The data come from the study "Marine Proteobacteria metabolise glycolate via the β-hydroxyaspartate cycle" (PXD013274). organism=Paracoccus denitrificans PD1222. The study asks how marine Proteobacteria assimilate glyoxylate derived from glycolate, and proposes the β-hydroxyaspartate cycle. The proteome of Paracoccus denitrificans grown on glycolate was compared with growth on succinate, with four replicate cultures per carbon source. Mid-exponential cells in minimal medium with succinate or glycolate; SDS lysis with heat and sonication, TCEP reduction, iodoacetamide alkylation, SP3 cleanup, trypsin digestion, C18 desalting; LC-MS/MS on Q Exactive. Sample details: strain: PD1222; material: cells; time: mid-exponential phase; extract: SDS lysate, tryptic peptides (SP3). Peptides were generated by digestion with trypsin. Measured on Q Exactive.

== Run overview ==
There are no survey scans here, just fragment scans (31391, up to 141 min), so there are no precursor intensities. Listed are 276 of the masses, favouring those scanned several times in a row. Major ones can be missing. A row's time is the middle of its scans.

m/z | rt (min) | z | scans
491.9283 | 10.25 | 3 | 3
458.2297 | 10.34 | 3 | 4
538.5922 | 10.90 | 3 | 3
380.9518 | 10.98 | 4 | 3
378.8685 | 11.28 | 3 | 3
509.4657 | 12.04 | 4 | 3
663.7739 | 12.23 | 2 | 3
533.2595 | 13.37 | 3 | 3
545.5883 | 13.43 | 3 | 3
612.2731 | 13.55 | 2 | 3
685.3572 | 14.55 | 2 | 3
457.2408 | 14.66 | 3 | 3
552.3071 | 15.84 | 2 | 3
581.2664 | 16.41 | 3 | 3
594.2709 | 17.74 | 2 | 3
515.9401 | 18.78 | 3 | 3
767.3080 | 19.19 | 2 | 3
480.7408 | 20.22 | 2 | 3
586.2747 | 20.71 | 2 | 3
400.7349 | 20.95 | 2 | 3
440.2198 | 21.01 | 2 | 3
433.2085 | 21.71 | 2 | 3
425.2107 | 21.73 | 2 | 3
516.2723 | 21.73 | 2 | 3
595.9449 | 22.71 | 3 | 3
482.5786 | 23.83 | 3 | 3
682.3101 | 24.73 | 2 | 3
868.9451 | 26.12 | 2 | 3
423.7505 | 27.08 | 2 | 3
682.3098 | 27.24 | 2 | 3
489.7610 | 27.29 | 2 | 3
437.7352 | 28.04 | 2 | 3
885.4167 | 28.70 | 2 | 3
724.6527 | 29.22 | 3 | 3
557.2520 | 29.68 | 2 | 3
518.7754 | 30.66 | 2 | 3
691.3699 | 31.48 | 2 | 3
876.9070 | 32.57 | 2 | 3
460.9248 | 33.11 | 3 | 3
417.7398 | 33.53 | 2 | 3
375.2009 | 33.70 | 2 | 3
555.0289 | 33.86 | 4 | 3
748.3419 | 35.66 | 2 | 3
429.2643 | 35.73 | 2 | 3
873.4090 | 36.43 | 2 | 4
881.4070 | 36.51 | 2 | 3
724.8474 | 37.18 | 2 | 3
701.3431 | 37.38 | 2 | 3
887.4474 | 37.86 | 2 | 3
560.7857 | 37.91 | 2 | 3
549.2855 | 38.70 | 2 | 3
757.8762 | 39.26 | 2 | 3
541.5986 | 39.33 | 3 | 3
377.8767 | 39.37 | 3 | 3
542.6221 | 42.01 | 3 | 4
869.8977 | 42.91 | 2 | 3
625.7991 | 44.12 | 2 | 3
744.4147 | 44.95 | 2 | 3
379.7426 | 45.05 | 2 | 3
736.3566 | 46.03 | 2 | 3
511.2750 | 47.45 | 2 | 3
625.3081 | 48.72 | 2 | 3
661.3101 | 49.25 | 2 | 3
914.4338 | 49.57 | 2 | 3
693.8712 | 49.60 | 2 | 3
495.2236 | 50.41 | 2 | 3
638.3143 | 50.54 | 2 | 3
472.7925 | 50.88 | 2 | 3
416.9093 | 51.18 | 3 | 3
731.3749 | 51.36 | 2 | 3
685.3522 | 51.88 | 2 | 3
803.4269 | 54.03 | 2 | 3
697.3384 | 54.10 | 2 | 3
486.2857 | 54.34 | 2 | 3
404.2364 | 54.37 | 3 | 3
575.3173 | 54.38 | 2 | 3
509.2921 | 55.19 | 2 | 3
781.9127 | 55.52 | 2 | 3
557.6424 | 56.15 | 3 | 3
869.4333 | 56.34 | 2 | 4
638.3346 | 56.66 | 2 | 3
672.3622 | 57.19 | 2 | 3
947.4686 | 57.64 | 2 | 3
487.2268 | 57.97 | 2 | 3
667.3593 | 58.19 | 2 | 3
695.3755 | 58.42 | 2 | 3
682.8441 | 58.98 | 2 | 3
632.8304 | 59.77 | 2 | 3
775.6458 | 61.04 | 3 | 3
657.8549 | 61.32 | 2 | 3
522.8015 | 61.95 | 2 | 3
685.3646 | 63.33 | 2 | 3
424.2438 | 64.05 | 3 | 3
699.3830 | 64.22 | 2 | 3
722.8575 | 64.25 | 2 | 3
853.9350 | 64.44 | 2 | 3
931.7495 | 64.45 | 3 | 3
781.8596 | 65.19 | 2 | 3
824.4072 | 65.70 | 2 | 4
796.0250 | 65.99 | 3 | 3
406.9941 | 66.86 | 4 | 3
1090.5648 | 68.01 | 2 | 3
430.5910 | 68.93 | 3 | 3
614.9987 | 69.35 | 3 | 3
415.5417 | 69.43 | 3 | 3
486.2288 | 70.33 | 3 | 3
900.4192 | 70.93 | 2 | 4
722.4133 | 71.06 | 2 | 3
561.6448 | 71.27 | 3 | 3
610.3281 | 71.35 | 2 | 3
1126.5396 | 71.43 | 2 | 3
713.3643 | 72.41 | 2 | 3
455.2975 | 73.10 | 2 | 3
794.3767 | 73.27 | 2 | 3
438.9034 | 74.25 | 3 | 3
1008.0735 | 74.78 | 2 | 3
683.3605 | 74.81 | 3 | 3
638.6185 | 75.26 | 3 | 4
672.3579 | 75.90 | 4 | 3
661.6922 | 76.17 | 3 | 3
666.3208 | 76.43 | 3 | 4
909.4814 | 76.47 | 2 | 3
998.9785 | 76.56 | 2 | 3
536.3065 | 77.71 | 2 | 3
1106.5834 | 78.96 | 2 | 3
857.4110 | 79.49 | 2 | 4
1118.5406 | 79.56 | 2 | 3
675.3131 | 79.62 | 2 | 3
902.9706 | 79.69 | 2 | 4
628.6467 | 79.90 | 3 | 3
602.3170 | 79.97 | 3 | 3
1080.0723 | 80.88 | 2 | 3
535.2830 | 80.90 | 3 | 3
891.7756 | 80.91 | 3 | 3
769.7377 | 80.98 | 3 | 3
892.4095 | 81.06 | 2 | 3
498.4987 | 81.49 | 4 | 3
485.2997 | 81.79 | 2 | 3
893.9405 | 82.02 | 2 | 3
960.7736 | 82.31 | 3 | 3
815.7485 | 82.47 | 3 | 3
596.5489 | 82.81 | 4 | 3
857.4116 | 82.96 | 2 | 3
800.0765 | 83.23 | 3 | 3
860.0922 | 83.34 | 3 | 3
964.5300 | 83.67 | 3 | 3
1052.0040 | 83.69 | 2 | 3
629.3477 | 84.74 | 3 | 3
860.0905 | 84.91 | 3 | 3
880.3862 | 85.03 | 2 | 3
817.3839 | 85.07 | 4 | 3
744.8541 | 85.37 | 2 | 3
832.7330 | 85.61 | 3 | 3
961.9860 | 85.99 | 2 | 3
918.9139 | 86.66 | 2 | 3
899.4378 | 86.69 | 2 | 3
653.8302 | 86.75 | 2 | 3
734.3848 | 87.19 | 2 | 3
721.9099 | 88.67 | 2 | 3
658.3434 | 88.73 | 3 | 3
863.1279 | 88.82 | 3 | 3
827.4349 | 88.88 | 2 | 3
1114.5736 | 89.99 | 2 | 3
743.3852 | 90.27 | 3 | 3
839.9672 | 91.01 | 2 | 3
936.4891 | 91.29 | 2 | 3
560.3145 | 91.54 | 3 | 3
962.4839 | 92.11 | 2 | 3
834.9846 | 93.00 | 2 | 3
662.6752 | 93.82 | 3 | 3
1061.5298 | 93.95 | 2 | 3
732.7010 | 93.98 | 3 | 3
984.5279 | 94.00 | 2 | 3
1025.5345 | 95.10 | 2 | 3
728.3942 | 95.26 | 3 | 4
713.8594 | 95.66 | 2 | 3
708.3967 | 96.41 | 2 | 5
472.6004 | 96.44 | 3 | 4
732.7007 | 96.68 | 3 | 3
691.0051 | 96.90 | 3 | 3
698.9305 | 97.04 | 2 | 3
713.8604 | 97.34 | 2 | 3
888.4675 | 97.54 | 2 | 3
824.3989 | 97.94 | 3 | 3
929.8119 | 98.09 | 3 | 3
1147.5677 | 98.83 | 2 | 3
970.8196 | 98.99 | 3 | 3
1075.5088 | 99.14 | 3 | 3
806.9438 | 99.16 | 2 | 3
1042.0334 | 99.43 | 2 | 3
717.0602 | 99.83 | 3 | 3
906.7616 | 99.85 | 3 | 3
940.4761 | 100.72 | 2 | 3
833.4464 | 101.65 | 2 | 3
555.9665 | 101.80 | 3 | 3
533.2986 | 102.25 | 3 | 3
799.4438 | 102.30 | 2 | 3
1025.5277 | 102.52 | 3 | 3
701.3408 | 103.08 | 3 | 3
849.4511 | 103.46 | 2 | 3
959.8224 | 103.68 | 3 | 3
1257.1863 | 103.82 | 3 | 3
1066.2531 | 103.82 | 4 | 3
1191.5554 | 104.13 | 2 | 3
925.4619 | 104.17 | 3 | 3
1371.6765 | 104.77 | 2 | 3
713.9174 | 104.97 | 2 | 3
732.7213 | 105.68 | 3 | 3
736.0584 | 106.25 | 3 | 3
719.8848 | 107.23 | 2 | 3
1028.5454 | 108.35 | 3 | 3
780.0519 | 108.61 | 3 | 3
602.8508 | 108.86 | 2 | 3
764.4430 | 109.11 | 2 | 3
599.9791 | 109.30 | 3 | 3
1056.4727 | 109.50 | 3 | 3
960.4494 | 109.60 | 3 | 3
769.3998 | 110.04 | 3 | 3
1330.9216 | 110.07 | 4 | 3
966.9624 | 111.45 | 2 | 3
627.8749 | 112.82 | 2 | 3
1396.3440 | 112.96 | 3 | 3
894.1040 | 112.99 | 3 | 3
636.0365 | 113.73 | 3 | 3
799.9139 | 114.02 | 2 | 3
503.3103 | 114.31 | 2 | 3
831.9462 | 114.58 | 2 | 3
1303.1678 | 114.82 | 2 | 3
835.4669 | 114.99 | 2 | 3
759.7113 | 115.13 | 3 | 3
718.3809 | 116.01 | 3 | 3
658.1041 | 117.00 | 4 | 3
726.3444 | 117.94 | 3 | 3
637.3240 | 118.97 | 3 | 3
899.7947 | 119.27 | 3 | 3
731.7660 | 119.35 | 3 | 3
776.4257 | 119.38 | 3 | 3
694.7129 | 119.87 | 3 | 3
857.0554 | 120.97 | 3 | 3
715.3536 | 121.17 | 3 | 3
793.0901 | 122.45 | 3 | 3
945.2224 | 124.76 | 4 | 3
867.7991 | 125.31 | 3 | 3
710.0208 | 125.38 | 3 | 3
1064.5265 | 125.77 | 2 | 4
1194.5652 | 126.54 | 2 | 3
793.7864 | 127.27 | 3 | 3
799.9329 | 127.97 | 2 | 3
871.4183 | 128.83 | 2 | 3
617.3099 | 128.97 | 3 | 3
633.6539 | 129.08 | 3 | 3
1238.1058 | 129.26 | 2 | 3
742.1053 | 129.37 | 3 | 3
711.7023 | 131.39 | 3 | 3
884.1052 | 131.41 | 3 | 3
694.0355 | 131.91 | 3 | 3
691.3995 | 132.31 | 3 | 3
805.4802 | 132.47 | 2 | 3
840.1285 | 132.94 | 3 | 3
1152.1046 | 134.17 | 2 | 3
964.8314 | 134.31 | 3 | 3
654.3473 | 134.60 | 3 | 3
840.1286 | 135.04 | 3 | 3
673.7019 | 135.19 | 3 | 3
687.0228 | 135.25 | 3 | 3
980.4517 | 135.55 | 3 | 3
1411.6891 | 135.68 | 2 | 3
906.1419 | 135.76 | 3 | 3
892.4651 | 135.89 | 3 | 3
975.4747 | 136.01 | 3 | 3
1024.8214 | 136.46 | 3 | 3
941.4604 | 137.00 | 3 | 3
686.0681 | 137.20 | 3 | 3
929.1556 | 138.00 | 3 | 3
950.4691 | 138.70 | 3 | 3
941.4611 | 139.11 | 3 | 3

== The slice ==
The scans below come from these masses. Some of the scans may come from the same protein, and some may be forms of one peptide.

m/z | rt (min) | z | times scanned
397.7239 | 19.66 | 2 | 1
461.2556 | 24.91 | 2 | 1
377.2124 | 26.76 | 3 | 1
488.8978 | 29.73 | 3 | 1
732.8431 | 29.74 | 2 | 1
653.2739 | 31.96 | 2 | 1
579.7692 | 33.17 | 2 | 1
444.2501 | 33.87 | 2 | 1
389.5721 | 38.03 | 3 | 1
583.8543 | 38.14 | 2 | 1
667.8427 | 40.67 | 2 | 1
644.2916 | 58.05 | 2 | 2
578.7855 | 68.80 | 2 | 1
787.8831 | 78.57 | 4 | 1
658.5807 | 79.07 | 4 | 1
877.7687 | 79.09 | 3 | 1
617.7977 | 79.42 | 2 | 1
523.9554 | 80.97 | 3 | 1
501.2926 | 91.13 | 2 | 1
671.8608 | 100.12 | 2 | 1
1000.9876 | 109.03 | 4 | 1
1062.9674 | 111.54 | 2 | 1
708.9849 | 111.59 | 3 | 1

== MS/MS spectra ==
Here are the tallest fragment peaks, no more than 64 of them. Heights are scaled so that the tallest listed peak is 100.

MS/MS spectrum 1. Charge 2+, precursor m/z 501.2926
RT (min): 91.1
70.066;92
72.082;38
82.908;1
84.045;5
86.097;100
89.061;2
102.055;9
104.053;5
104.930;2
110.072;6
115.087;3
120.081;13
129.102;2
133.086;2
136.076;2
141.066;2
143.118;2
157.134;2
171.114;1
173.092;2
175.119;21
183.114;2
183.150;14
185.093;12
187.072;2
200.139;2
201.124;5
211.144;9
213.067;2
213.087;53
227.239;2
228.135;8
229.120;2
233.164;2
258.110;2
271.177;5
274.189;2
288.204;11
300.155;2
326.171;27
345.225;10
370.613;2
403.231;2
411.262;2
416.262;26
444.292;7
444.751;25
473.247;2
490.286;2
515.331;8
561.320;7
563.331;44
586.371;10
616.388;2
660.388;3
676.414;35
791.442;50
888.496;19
Ions assigned: 70.07 immonium P; 72.08 immonium V; 86.10 immonium L/I; 120.08 immonium F; 143.12 internal AV-CO; 171.11 internal AV; 175.12 y1; 183.15 a2; 185.09 internal PD-CO; 201.12 internal DL-CO; 211.14 b2; 213.09 internal PD; 229.12 internal DL; 274.19 y2; 326.17 b3; 345.23 y3; 416.26 y4; 444.75 y8++; 563.33 y5; 676.41 y6; 791.44 y7; 888.50 y8
Assignment: LPDLFAAVR
Certainty: 0.99

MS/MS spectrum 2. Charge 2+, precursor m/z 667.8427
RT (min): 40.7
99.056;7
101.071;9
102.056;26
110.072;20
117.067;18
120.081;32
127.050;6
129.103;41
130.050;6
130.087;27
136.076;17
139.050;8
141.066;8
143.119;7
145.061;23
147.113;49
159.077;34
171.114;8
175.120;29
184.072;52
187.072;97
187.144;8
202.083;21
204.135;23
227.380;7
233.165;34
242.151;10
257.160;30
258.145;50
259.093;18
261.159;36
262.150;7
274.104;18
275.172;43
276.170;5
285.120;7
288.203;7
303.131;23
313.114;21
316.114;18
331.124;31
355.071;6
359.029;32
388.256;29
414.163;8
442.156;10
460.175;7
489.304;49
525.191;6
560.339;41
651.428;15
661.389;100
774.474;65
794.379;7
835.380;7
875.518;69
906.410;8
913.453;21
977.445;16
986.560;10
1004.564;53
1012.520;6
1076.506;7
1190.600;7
Ions assigned: 101.07 immonium Q; 102.06 immonium E; 117.07 a2; 127.05 b2-H2O; 129.10 y1-H2O; 130.09 y1-NH3; 145.06 b2; 147.11 y1; 159.08 internal GE-CO; 184.07 b3-H2O; 187.07 internal GE; 202.08 b3; 242.15 internal LQ; 257.16 y2-H2O; 258.15 y2-NH3; 259.09 internal EE; 274.10 internal SGE; 275.17 y2; 303.13 a4; 313.11 b4-H2O; 316.11 internal GEE; 331.12 b4; 388.26 y3; 442.16 b5-H2O; 489.30 y4; 560.34 y5; 661.39 y6; 774.47 y7; 875.52 y8; 986.56 y9-H2O; 1004.56 y9
Assignment: GSGEETLTATLQK
Certainty: 0.99

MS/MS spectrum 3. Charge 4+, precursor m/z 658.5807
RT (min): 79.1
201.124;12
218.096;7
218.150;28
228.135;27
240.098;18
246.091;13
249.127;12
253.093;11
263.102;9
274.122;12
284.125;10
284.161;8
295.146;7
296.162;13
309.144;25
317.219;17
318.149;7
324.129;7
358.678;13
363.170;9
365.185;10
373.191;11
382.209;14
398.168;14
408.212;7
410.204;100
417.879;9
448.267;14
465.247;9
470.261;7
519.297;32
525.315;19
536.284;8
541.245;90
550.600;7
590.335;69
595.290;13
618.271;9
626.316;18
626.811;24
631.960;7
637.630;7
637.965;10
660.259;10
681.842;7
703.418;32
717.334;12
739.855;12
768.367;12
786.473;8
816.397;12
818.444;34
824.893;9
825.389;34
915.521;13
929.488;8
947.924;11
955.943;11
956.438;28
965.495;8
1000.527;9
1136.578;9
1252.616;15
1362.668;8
Ions assigned: 201.12 y2-NH3; 218.15 y2; 240.10 b2-NH3; 253.09 internal HD; 263.10 internal FD; 274.12 internal AAM; 284.13 internal PEG; 309.14 b6-H2O++; 317.22 y3; 318.15 b6++; 324.13 internal AHD; 358.68 b7-H2O++; 373.19 internal AAMV; 398.17 internal PEGN; 408.21 b8-H2O++; 465.25 b9-NH3++; 519.30 y5; 590.34 y6; 626.32 b12-H2O++; 626.81 b12-NH3++; 660.26 internal PEGNFD; 681.84 y13++; 703.42 y7; 717.33 b7-NH3; 739.86 b14-NH3++; 768.37 b15-NH3++; 816.40 b8-NH3; 818.44 y8; 824.89 b16-H2O++; 825.39 b16-NH3++; 929.49 b9-NH3; 955.94 b18-H2O++; 956.44 b18-NH3++; 1000.53 b10-NH3; 1136.58 y11; 1252.62 b12-NH3; 1362.67 y13
Assignment: QQGSPHVVLAHDPEGNFDIAAMVAK
Certainty: 0.90

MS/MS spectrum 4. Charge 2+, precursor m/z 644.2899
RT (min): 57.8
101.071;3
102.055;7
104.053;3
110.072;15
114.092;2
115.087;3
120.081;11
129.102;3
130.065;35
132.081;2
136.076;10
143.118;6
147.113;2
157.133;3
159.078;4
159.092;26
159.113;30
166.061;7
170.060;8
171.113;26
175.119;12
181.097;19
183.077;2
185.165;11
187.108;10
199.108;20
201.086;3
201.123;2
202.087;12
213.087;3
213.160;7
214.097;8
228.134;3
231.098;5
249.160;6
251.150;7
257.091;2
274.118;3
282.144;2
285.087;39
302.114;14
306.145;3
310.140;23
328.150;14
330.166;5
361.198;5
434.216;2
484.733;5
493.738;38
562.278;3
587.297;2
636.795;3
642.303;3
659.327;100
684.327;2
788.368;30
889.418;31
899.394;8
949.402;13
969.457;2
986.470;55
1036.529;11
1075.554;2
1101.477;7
Ions assigned: 102.06 immonium E; 159.09 immonium W; 171.11 internal PT-CO; 175.12 y1; 181.10 internal PT-H2O; 199.11 internal PT; 213.09 internal DP; 231.10 internal TE; 274.12 a2; 302.11 b2; 310.14 internal PTE-H2O; 328.15 internal PTE; 330.17 y5++; 361.20 y2; 484.73 y8-H2O++; 493.74 y8++; 562.28 y4; 642.30 y5-NH3; 659.33 y5; 788.37 y6; 889.42 y7; 986.47 y8
Assignment: WDPTEPSNWR
Certainty: 0.99

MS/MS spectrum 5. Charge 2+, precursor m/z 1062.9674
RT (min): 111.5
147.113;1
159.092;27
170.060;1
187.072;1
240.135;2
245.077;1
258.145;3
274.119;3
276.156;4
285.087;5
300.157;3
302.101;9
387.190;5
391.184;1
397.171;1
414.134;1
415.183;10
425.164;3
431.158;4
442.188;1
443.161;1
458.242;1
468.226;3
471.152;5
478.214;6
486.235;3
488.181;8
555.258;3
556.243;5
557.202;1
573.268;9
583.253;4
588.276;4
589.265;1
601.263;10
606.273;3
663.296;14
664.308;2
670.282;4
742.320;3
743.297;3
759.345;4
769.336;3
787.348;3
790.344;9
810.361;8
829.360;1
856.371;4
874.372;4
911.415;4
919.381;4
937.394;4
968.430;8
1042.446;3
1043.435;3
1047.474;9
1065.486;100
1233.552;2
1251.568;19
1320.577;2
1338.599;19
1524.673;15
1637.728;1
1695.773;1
Ions assigned: 147.11 y1; 159.09 immonium W; 187.07 internal EG; 245.08 internal DE; 258.15 y2-H2O; 274.12 a2; 276.16 y2; 300.16 internal EGL; 302.10 internal DEG; 391.18 y3; 415.18 internal DEGL; 431.16 b3; 478.21 y4; 486.24 internal EGLW; 488.18 b4; 573.27 a5; 583.25 b5-H2O; 588.28 internal PGTFGQ; 601.26 b5; 606.27 y5; 663.30 y6; 759.35 a6; 769.34 b6-H2O; 787.35 b6; 810.36 y7; 856.37 b7-H2O; 874.37 b7; 911.42 y8; 968.43 y9; 1042.45 b8-H2O; 1047.47 y10-H2O; 1065.49 y10; 1233.55 y11-H2O; 1251.57 y11; 1320.58 y12-H2O; 1338.60 y12; 1524.67 y13
Assignment: WDEGLWSWPGTFGQSDEK
Certainty: 0.99

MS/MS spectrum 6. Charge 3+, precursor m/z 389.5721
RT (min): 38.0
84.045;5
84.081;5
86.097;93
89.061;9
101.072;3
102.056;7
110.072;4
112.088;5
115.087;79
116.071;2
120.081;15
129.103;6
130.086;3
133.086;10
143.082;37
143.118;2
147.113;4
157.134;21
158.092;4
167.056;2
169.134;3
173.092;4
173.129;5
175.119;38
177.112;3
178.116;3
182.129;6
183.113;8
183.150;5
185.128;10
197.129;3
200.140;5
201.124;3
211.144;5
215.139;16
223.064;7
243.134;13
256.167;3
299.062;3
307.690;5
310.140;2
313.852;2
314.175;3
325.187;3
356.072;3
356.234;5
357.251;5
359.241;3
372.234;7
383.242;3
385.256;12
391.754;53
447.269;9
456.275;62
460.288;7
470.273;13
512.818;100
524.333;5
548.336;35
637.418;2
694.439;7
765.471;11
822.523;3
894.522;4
Ions assigned: 84.05 immonium E-H2O; 86.10 immonium L/I; 102.06 immonium E; 112.09 immonium R-NH3; 115.09 a2; 143.08 b2; 157.13 internal AL-CO; 158.09 y1-NH3; 175.12 y1; 183.15 internal PI-CO; 185.13 internal AL; 211.14 internal PI; 215.14 internal LE-CO; 243.13 internal LE; 256.17 b3; 356.23 y6++; 383.24 y7-NH3++; 385.26 y3; 391.75 y7++; 447.27 y8-H2O++; 456.28 y8++; 512.82 y9++; 524.33 y4-NH3; 548.34 y10++; 637.42 y5-NH3; 694.44 y6-NH3; 765.47 y7-NH3; 894.52 y8-NH3
Assignment: AALEAGIRPIR
Certainty: 0.99

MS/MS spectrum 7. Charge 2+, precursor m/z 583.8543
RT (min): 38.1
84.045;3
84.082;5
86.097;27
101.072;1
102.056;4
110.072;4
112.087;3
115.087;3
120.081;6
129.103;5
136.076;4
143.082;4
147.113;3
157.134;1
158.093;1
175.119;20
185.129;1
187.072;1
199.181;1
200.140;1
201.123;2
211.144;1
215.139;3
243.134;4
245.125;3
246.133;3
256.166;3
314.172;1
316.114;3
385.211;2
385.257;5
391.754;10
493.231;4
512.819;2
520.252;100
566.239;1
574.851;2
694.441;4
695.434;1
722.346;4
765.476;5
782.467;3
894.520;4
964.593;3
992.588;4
The same neutral mass as scan 6, at another charge and at about the same time. The peaks in common include scan 6's b2, b3, y1, y3, y7++ and y9++.
Ions assigned: 84.05 immonium E-H2O; 86.10 immonium L/I; 102.06 immonium E; 112.09 immonium R-NH3; 115.09 a2; 143.08 b2; 158.09 y1-NH3; 175.12 y1; 256.17 b3; 314.17 internal ALE; 385.21 b4; 385.26 y3; 391.75 y7++; 512.82 y9++; 574.85 parent-H2O++; 694.44 y6-NH3; 765.48 y7-NH3; 894.52 y8-NH3; 964.59 a10; 992.59 b10
Assignment: AALEAGIRPIR
Certainty: 0.99

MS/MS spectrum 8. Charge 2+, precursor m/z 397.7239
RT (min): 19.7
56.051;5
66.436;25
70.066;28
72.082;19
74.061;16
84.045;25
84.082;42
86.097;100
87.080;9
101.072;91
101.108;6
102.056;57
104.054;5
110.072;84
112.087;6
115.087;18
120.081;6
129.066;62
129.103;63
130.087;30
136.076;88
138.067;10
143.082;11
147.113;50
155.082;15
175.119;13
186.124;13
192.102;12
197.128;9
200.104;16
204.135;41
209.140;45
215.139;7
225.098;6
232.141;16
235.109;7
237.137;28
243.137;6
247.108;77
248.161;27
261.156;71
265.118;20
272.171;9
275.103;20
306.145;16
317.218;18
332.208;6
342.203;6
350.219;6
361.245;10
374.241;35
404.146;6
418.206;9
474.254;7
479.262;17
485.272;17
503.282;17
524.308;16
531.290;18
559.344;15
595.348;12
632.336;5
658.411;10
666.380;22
Ions assigned: 74.06 immonium T; 84.08 immonium K-NH3; 86.10 immonium L/I; 101.07 a2; 101.11 immonium K; 129.07 b2; 129.10 y1-H2O; 130.09 y1-NH3; 136.08 immonium Y; 147.11 y1; 200.10 b3; 248.16 y2; 306.15 internal AAY; 361.25 y3; 524.31 y4; 595.35 y5; 666.38 y6
Assignment: GAAAYITK
Certainty: 0.99

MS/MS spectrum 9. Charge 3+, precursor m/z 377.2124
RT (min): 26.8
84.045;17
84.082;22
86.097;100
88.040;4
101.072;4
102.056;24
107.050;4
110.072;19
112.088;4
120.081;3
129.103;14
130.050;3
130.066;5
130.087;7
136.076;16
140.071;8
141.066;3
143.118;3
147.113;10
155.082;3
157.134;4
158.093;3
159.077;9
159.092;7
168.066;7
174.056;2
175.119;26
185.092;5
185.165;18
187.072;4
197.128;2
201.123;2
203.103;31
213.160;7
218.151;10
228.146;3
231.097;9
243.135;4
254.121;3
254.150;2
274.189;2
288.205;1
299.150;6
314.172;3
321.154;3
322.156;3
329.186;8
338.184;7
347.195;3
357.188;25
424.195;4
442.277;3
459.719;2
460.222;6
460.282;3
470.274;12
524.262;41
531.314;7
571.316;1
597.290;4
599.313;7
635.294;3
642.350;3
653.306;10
Ions assigned: 84.05 immonium E-H2O; 84.08 immonium K-NH3; 86.10 immonium L/I; 102.06 immonium E; 112.09 immonium R-NH3; 129.10 y1-H2O; 130.09 y1-NH3; 147.11 y1; 201.12 y2-NH3; 218.15 y2; 228.15 b2; 314.17 internal AEI; 329.19 y3-H2O; 347.20 y3; 357.19 b3; 442.28 a4; 460.28 y4; 470.27 b4; 531.31 y5; 599.31 b5; 642.35 y6-H2O
Assignment: RAEIEALEAK
Certainty: 0.99

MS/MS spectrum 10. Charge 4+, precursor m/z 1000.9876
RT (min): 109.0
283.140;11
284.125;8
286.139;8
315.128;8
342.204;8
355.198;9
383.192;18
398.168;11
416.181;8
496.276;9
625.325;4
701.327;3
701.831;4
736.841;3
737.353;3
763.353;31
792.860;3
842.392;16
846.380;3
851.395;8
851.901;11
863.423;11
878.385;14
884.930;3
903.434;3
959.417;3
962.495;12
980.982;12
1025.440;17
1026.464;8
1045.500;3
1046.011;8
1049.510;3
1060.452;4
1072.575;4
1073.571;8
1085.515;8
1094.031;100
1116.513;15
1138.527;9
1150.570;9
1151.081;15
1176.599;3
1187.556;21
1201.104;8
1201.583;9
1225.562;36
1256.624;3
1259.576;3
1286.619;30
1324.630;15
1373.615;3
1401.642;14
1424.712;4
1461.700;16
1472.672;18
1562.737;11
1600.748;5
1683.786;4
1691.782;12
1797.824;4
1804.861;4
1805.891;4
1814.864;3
Ions assigned: 284.13 internal PEG; 286.14 internal AVD; 315.13 internal DAQ; 342.20 b3; 383.19 internal PEGV; 496.28 internal PEGVI; 701.33 b13++; 701.83 b13++ 13C; 736.84 b14++; 763.35 y7; 842.39 b16-H2O++; 846.38 y15++; 851.40 b16++; 851.90 b16++ 13C; 878.39 y8; 980.98 y18++; 1025.44 y9; 1045.50 y19++; 1049.51 b20++; 1085.52 y20-NH3++; 1094.03 y20++; 1116.51 b10; 1138.53 y10; 1150.57 y21++; 1151.08 y21++ 13C; 1187.56 b11; 1201.10 y22++; 1225.56 y11; 1256.62 y23-NH3++; 1286.62 b12; 1324.63 y12; 1401.64 b13; 1461.70 y13; 1472.67 b14; 1562.74 y14; 1600.75 b15; 1683.79 b16-H2O; 1691.78 y15; 1797.82 b17-NH3; 1804.86 y16; 1814.86 b17
Assignment: VEITSMNHGFAVDAQTLPEGVIETHVSLFDGSNC(cam)GLR
Certainty: 0.99

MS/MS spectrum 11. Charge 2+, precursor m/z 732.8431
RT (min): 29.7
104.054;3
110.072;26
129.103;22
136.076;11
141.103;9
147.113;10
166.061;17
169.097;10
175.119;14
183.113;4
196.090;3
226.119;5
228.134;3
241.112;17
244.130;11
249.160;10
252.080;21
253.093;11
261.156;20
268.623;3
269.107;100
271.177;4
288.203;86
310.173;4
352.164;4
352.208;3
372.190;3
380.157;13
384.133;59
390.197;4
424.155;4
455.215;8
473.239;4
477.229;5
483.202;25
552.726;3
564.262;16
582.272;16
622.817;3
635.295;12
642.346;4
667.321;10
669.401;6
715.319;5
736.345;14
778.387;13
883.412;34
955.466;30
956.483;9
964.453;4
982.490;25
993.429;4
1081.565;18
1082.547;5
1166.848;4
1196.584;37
Ions assigned: 104.05 immonium M; 110.07 immonium H; 129.10 y1-H2O; 147.11 y1; 241.11 a2; 244.13 y2-NH3; 253.09 internal HD; 261.16 y2; 269.11 b2; 352.16 internal HDV; 372.19 y3-H2O; 384.13 b3; 390.20 y3; 477.23 y4; 483.20 b4; 564.26 y5; 582.27 b5; 635.30 y6; 667.32 y12++; 736.35 y7; 883.41 y8; 982.49 y9; 1081.57 y10; 1196.58 y11
Assignment: MHDVVFTASSENK
Certainty: 0.99

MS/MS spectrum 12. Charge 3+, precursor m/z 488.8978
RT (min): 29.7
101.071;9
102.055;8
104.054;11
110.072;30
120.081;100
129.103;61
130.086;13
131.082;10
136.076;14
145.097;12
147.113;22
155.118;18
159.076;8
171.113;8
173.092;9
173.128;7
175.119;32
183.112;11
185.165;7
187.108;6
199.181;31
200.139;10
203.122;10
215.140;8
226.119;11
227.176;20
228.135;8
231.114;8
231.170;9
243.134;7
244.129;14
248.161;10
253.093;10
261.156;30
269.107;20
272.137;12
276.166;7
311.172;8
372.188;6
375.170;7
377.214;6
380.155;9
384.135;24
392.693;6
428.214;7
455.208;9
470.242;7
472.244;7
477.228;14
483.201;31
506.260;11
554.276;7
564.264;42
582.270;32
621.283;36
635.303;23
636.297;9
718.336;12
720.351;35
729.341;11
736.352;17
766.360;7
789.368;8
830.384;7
The same neutral mass as scan 11, in a different charge state and at about the same time. Recurring here: that scan's b4, b5, y1, y2, y4, y5, y6 and y7.
Ions assigned: 102.06 immonium E; 104.05 immonium M; 110.07 immonium H; 120.08 immonium F; 129.10 y1-H2O; 130.09 y1-NH3; 131.08 y2++; 145.10 internal TA-CO; 147.11 y1; 159.08 internal AS; 173.09 internal TA; 244.13 y2-NH3; 253.09 internal HD; 261.16 y2; 269.11 b2; 372.19 y3-H2O; 384.14 b3; 455.21 a4; 477.23 y4; 483.20 b4; 554.28 a5; 564.26 y5; 582.27 b5; 635.30 y6; 718.34 y7-H2O; 729.34 b6; 736.35 y7; 830.38 b7
Assignment: MHDVVFTASSENK
Certainty: 0.99

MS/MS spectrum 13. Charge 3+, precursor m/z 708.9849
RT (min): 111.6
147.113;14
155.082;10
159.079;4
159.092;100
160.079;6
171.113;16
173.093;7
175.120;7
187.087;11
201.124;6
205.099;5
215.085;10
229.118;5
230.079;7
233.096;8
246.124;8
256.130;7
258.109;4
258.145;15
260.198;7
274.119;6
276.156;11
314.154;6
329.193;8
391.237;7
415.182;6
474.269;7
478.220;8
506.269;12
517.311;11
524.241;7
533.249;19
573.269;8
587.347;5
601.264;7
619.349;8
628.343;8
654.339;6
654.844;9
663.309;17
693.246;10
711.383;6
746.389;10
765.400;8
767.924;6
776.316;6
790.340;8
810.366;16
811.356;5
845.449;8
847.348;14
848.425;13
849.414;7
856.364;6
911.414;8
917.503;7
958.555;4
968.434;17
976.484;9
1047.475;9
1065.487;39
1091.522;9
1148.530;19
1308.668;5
Same neutral mass as scan 5, in a different charge state and at about the same time. Shared peaks include that scan's b5, y1, y2, y4, y7, y8, y9 and y10.
Ions assigned: 147.11 y1; 155.08 internal PG; 159.08 internal GT; 159.09 immonium W; 171.11 internal GL; 205.10 internal FG; 256.13 internal PGT; 258.15 y2-H2O; 274.12 a2; 276.16 y2; 415.18 internal DEGL; 478.22 y4; 524.24 y10-H2O++; 533.25 y10++; 573.27 a5; 601.26 b5; 810.37 y7; 856.36 b7-H2O; 911.41 y8; 968.43 y9; 1047.48 y10-H2O; 1065.49 y10
Assignment: WDEGLWSWPGTFGQSDEK
Certainty: 0.90

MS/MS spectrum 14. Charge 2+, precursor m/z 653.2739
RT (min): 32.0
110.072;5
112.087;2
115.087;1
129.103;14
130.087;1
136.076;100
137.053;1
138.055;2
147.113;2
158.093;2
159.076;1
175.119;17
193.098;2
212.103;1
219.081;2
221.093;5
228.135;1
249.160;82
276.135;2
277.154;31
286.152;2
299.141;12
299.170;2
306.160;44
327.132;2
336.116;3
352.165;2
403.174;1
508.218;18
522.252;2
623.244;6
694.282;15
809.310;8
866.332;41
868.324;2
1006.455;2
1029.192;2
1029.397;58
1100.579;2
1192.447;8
Ions assigned: 112.09 immonium R-NH3; 136.08 immonium Y; 158.09 y1-NH3; 175.12 y1; 193.10 internal YG-CO; 221.09 internal YG; 249.16 a2; 277.15 b2; 299.14 internal YY-CO; 306.16 y2; 327.13 internal YY; 336.12 internal YGD; 403.17 y3-H2O; 508.22 y4; 623.24 y5; 694.28 y6; 809.31 y7; 866.33 y8; 1029.40 y9; 1192.45 y10
Assignment: IYYGDADSDMR
Certainty: 0.99

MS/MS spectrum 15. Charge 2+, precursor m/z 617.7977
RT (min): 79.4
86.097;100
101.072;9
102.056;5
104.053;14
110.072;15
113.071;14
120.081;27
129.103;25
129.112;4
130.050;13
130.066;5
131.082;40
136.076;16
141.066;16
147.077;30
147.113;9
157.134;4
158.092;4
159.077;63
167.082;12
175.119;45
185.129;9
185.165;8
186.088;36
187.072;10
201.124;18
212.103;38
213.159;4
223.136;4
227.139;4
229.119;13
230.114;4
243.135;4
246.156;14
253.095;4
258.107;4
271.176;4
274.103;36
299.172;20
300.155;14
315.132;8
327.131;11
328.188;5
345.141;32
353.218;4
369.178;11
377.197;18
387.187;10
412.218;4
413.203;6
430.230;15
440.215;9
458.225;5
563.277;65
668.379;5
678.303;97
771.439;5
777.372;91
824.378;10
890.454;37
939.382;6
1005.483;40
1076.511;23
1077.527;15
Ions assigned: 86.10 immonium L/I; 104.05 immonium M; 131.08 a2; 141.07 b2-H2O; 158.09 y1-NH3; 159.08 b2; 175.12 y1; 185.17 internal LV-CO; 187.07 internal AD; 201.12 internal DL-CO; 212.10 b3-H2O; 213.16 internal LV; 229.12 internal DL; 230.11 b3; 246.16 y2; 274.10 internal SAD; 300.16 internal ADL; 327.13 b4-H2O; 328.19 internal DLV; 345.14 b4; 377.20 y3; 387.19 internal SADL; 430.23 a5; 440.22 b5-H2O; 458.23 b5; 563.28 y4; 678.30 y5; 777.37 y6; 890.45 y7; 1005.48 y8; 1076.51 y9
Assignment: ASADLVDWMAR
Certainty: 0.99

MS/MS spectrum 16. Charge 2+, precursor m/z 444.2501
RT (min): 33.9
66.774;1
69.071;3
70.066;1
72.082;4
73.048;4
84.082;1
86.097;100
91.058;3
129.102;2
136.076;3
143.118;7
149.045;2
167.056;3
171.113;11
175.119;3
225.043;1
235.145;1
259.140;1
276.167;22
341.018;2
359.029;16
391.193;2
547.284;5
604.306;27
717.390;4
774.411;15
Ions assigned: 72.08 immonium V; 86.10 immonium L/I; 143.12 a2; 171.11 b2; 175.12 y1; 259.14 y2-NH3; 276.17 y2; 391.19 y3; 547.28 y5; 604.31 y6; 717.39 y7; 774.41 y8
Assignment: IGIGGVDTR
Certainty: 0.99

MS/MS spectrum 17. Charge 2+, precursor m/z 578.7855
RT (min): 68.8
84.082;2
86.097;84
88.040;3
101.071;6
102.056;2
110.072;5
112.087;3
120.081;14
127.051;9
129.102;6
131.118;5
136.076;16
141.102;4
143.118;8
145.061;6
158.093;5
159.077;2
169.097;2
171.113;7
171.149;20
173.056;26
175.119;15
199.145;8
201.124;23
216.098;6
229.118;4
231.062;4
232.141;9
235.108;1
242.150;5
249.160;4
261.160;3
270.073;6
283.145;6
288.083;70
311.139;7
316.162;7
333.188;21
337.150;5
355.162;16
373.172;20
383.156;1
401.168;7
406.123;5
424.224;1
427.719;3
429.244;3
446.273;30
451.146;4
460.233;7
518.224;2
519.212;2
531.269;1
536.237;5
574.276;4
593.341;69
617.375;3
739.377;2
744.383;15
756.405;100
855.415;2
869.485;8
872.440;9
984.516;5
Ions assigned: 86.10 immonium L/I; 88.04 immonium D; 112.09 immonium R-NH3; 120.08 immonium F; 136.08 immonium Y; 145.06 a2; 158.09 y1-NH3; 159.08 internal TG; 173.06 b2; 175.12 y1; 201.12 internal DI-CO; 229.12 internal DI; 231.06 internal DD; 232.14 y2; 261.16 internal FI; 270.07 b3-H2O; 283.15 internal YF-CO; 288.08 b3; 311.14 internal YF; 316.16 y3-NH3; 333.19 y3; 373.17 a4; 383.16 b4-H2O; 401.17 b4; 424.22 internal IYF; 429.24 y4-NH3; 446.27 y4; 593.34 y5; 739.38 y6-NH3; 756.41 y6; 869.49 y7; 984.52 y8
Assignment: GDDIYFITGR
Certainty: 0.99

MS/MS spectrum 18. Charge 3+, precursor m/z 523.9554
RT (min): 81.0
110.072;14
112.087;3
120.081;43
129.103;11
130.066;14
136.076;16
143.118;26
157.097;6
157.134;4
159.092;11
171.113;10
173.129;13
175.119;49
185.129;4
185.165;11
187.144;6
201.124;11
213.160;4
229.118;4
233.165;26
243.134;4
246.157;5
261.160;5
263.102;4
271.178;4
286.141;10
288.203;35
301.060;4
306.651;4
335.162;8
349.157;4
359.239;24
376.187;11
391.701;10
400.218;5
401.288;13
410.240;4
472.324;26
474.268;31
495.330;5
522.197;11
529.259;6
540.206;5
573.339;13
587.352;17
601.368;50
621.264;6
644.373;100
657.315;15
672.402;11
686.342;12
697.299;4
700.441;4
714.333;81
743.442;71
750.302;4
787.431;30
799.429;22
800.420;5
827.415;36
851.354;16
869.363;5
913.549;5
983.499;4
Ions assigned: 112.09 immonium R-NH3; 129.10 internal VG-CO; 143.12 internal GI-CO; 157.10 internal VG; 157.13 internal LA-CO; 159.09 immonium W; 171.11 internal GI; 175.12 y1; 185.13 internal LA; 185.17 internal IV-CO; 201.12 internal LD-CO; 213.16 internal IV; 229.12 internal LD; 246.16 y2; 286.14 internal GLD; 349.16 b6-NH3++; 359.24 y3; 474.27 y4; 587.35 y5; 644.37 y6; 657.32 b5; 686.34 a6; 697.30 b6-NH3; 714.33 b6; 743.44 y7; 827.42 b7; 913.55 y9; 983.50 b9
Assignment: ARDWQGIVGLDLAR
Certainty: 0.99

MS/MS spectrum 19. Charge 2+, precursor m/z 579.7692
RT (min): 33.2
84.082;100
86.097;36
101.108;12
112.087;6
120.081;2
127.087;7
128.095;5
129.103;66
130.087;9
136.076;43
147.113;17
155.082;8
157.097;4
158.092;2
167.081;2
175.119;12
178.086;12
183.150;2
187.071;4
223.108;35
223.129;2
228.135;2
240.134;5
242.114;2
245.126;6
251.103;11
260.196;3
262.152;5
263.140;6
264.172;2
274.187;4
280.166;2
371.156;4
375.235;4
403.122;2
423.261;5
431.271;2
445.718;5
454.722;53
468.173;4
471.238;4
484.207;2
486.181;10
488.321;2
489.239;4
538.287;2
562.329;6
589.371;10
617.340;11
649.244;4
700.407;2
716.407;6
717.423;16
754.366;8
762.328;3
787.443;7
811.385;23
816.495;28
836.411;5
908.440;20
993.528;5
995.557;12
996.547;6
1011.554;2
Ions assigned: 84.08 immonium K-NH3; 86.10 immonium L/I; 101.11 immonium K; 129.10 y1-H2O; 130.09 y1-NH3; 136.08 immonium Y; 147.11 y1; 223.11 a2; 242.11 internal SPG; 251.10 b2; 260.20 y2; 371.16 internal PGSE; 423.26 y3; 445.72 y8-H2O++; 454.72 y8++; 486.18 internal PGSED; 538.29 y4; 649.24 internal PGSEDY; 754.37 y6; 811.39 y7; 908.44 y8
Assignment: YSPGSEDYLK
Certainty: 0.99

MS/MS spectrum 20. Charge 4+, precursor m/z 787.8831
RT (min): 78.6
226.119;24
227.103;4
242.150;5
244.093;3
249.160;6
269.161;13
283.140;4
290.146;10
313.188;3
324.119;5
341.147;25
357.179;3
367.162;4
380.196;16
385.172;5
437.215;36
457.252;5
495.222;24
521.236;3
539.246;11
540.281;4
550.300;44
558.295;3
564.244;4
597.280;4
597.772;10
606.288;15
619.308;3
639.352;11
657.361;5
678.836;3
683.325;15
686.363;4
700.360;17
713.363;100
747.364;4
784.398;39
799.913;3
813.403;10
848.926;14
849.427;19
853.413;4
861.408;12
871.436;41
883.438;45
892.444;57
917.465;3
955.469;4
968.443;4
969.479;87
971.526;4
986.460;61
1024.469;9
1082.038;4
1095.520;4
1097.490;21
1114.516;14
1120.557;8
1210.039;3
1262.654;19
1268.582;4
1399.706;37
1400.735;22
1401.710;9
Ions assigned: 226.12 internal PQ; 227.10 internal PE; 244.09 internal QD; 283.14 internal GPQ; 290.15 y2; 341.15 internal PQD; 380.20 internal PGPQ; 385.17 internal PEAS; 437.22 y3; 495.22 internal PGPQD; 539.25 internal PEASPG; 550.30 y4; 597.28 y10-H2O++; 597.77 y10-NH3++; 606.29 y10++; 683.33 y12++; 700.36 b12++; 713.36 y5; 784.40 y6; 813.40 b14++; 848.93 b15++; 849.43 b15++ 13C; 853.41 y7-H2O; 871.44 y7; 883.44 b16-H2O++; 892.44 b16++; 968.44 y8-H2O; 969.48 b18++; 971.53 b9; 986.46 y8; 1082.04 b20++; 1097.49 y9-NH3; 1114.52 y9; 1262.65 b11; 1268.58 y11; 1399.71 b12
Assignment: VADRPVFSVQYHPEASPGPQDSAYLFDR
Certainty: 0.98

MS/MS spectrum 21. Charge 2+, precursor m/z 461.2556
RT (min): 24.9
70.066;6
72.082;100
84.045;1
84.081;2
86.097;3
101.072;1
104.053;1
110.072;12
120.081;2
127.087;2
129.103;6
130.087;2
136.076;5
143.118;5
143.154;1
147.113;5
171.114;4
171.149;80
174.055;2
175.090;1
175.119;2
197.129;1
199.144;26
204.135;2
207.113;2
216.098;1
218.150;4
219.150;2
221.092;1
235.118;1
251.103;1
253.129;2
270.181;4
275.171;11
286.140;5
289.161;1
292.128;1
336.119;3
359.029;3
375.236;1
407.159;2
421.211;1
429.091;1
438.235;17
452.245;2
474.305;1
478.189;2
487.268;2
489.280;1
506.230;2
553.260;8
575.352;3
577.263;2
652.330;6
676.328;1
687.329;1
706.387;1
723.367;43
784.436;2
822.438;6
Ions assigned: 72.08 immonium V; 84.08 immonium K-NH3; 129.10 y1-H2O; 130.09 y1-NH3; 136.08 immonium Y; 143.12 internal VA-CO; 147.11 y1; 171.11 internal VA; 171.15 a2; 199.14 b2; 218.15 y2; 221.09 internal YG; 270.18 b3; 275.17 y3; 286.14 internal AVD; 292.13 internal YGA; 336.12 internal DYG; 407.16 internal DYGA; 421.21 y4-NH3; 438.24 y4; 553.26 y5; 652.33 y6; 723.37 y7; 822.44 y8
Assignment: VVAVDYGAK
Certainty: 0.99

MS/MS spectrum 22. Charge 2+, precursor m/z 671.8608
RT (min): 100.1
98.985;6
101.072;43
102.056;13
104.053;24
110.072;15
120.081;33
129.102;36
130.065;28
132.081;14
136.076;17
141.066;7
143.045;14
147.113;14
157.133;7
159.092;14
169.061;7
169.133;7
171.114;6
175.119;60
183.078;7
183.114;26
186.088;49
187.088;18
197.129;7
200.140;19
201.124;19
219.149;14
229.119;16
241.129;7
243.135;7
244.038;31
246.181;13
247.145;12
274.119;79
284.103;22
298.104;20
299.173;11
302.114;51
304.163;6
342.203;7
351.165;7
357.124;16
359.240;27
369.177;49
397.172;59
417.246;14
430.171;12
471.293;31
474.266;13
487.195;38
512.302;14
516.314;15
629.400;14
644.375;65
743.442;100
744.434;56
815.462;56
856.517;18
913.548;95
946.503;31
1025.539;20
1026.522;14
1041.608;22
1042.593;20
Relative to scan 18, this peptide measures about 227.14 Da lighter. Recurring here: scan 18's y1, y3, y4, y6, y7 and y9. Moved by the same mass: scan 18's b5 to 430.17 (b3 here), b6 to 487.20 (b4 here).
Ions assigned: 101.07 immonium Q; 159.09 immonium W; 175.12 y1; 274.12 a2; 284.10 b2-H2O; 299.17 internal QGI; 302.11 b2; 342.20 internal LDL; 359.24 y3; 430.17 b3; 474.27 y4; 487.20 b4; 512.30 y10-H2O++; 644.38 y6; 743.44 y7; 913.55 y9; 1041.61 y10
Assignment: DWQGIVGLDLAR
Certainty: 0.99

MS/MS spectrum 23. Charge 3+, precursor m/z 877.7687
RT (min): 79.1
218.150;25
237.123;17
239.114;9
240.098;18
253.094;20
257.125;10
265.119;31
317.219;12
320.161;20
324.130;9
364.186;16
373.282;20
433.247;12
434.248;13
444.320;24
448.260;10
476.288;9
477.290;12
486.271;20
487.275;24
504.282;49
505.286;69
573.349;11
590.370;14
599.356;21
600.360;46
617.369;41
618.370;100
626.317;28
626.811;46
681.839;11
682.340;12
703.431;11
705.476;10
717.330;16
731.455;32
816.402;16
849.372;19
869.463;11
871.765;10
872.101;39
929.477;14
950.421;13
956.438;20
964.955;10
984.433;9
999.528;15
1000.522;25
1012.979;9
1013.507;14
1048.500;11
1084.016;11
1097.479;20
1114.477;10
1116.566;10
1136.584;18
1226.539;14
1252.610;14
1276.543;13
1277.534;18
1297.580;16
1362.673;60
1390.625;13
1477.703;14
Same neutral mass as scan 3, at another charge and at about the same time. Shared peaks include scan 3's y2, y3, y11, y13 and y13++.
Ions assigned: 218.15 y2; 239.11 b2-H2O; 240.10 b2-NH3; 257.13 b2; 317.22 y3; 324.13 internal AHD; 448.26 y4; 626.32 b12-H2O++; 626.81 b12-NH3++; 681.84 y13++; 682.34 y13++ 13C; 717.33 b7-NH3; 816.40 b8-NH3; 871.77 parent-H2O+++; 872.10 parent-NH3+++; 956.44 b18-NH3++; 964.96 b18++; 1000.52 b10-NH3; 1012.98 b19-NH3++; 1048.50 b20-NH3++; 1084.02 b21-NH3++; 1136.58 y11; 1252.61 b12-NH3; 1362.67 y13; 1477.70 y14
Assignment: QQGSPHVVLAHDPEGNFDIAAMVAK
Certainty: 0.90

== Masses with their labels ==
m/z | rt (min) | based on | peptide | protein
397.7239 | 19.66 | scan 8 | GAAAYITK | DUF1127 domain-containing protein (A1AZM0)
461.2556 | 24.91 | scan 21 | VVAVDYGAK | carA
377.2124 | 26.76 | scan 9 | RAEIEALEAK | DUF1127 domain-containing protein (A1AZM0)
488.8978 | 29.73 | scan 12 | MHDVVFTASSENK | Class B acid phosphatase (A1BB21)
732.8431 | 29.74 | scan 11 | MHDVVFTASSENK | Class B acid phosphatase (A1BB21)
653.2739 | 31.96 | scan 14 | IYYGDADSDMR | Class B acid phosphatase (A1BB21)
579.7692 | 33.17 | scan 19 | YSPGSEDYLK | Class B acid phosphatase (A1BB21)
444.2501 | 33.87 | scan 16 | IGIGGVDTR | carA
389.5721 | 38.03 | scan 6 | AALEAGIRPIR | Class B acid phosphatase (A1BB21)
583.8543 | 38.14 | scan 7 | AALEAGIRPIR | Class B acid phosphatase (A1BB21)
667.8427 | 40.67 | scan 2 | GSGEETLTATLQK | Class B acid phosphatase (A1BB21)
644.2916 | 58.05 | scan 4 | WDPTEPSNWR | carA
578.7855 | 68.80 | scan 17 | GDDIYFITGR | Class B acid phosphatase (A1BB21)
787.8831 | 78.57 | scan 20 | VADRPVFSVQYHPEASPGPQDSAYLFDR | carA
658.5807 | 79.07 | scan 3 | QQGSPHVVLAHDPEGNFDIAAMVAK | carA
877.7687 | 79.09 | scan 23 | QQGSPHVVLAHDPEGNFDIAAMVAK | carA
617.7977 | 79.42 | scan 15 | ASADLVDWMAR | carA
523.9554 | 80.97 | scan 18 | ARDWQGIVGLDLAR | carA
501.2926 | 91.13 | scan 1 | LPDLFAAVR | DUF1127 domain-containing protein (A1AZM0)
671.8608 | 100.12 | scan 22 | DWQGIVGLDLAR | carA
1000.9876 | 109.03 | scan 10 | VEITSMNHGFAVDAQTLPEGVIETHVSLFDGSNC(cam)GLR | carA
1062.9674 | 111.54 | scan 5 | WDEGLWSWPGTFGQSDEK | carA
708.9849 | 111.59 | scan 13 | WDEGLWSWPGTFGQSDEK | carA

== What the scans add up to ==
- Scans 1, 8 and 9: 3 peptides of DUF1127 domain-containing protein (Pden_0602, A1AZM0). These scans cover residues 13-21, 27-34 and 38-47 of its 73 residues.
- Scans 2, 6, 7, 11, 12, 14, 17 and 19: 6 peptides of Class B acid phosphatase (Pden_4654, A1BB21). These scans cover residues 82-91, 125-134, 137-149, 156-168 and 179-200 of its 228 residues.
- Scans 3, 4, 5, 10, 13, 15, 16, 18, 20, 21, 22 and 23: 10 peptides of Carbamoyl phosphate synthase small chain (carA, A1B413). These scans cover residues 86-106, 110-118, 126-164, 174-191, 196-204 and 308-372 of its 382 residues.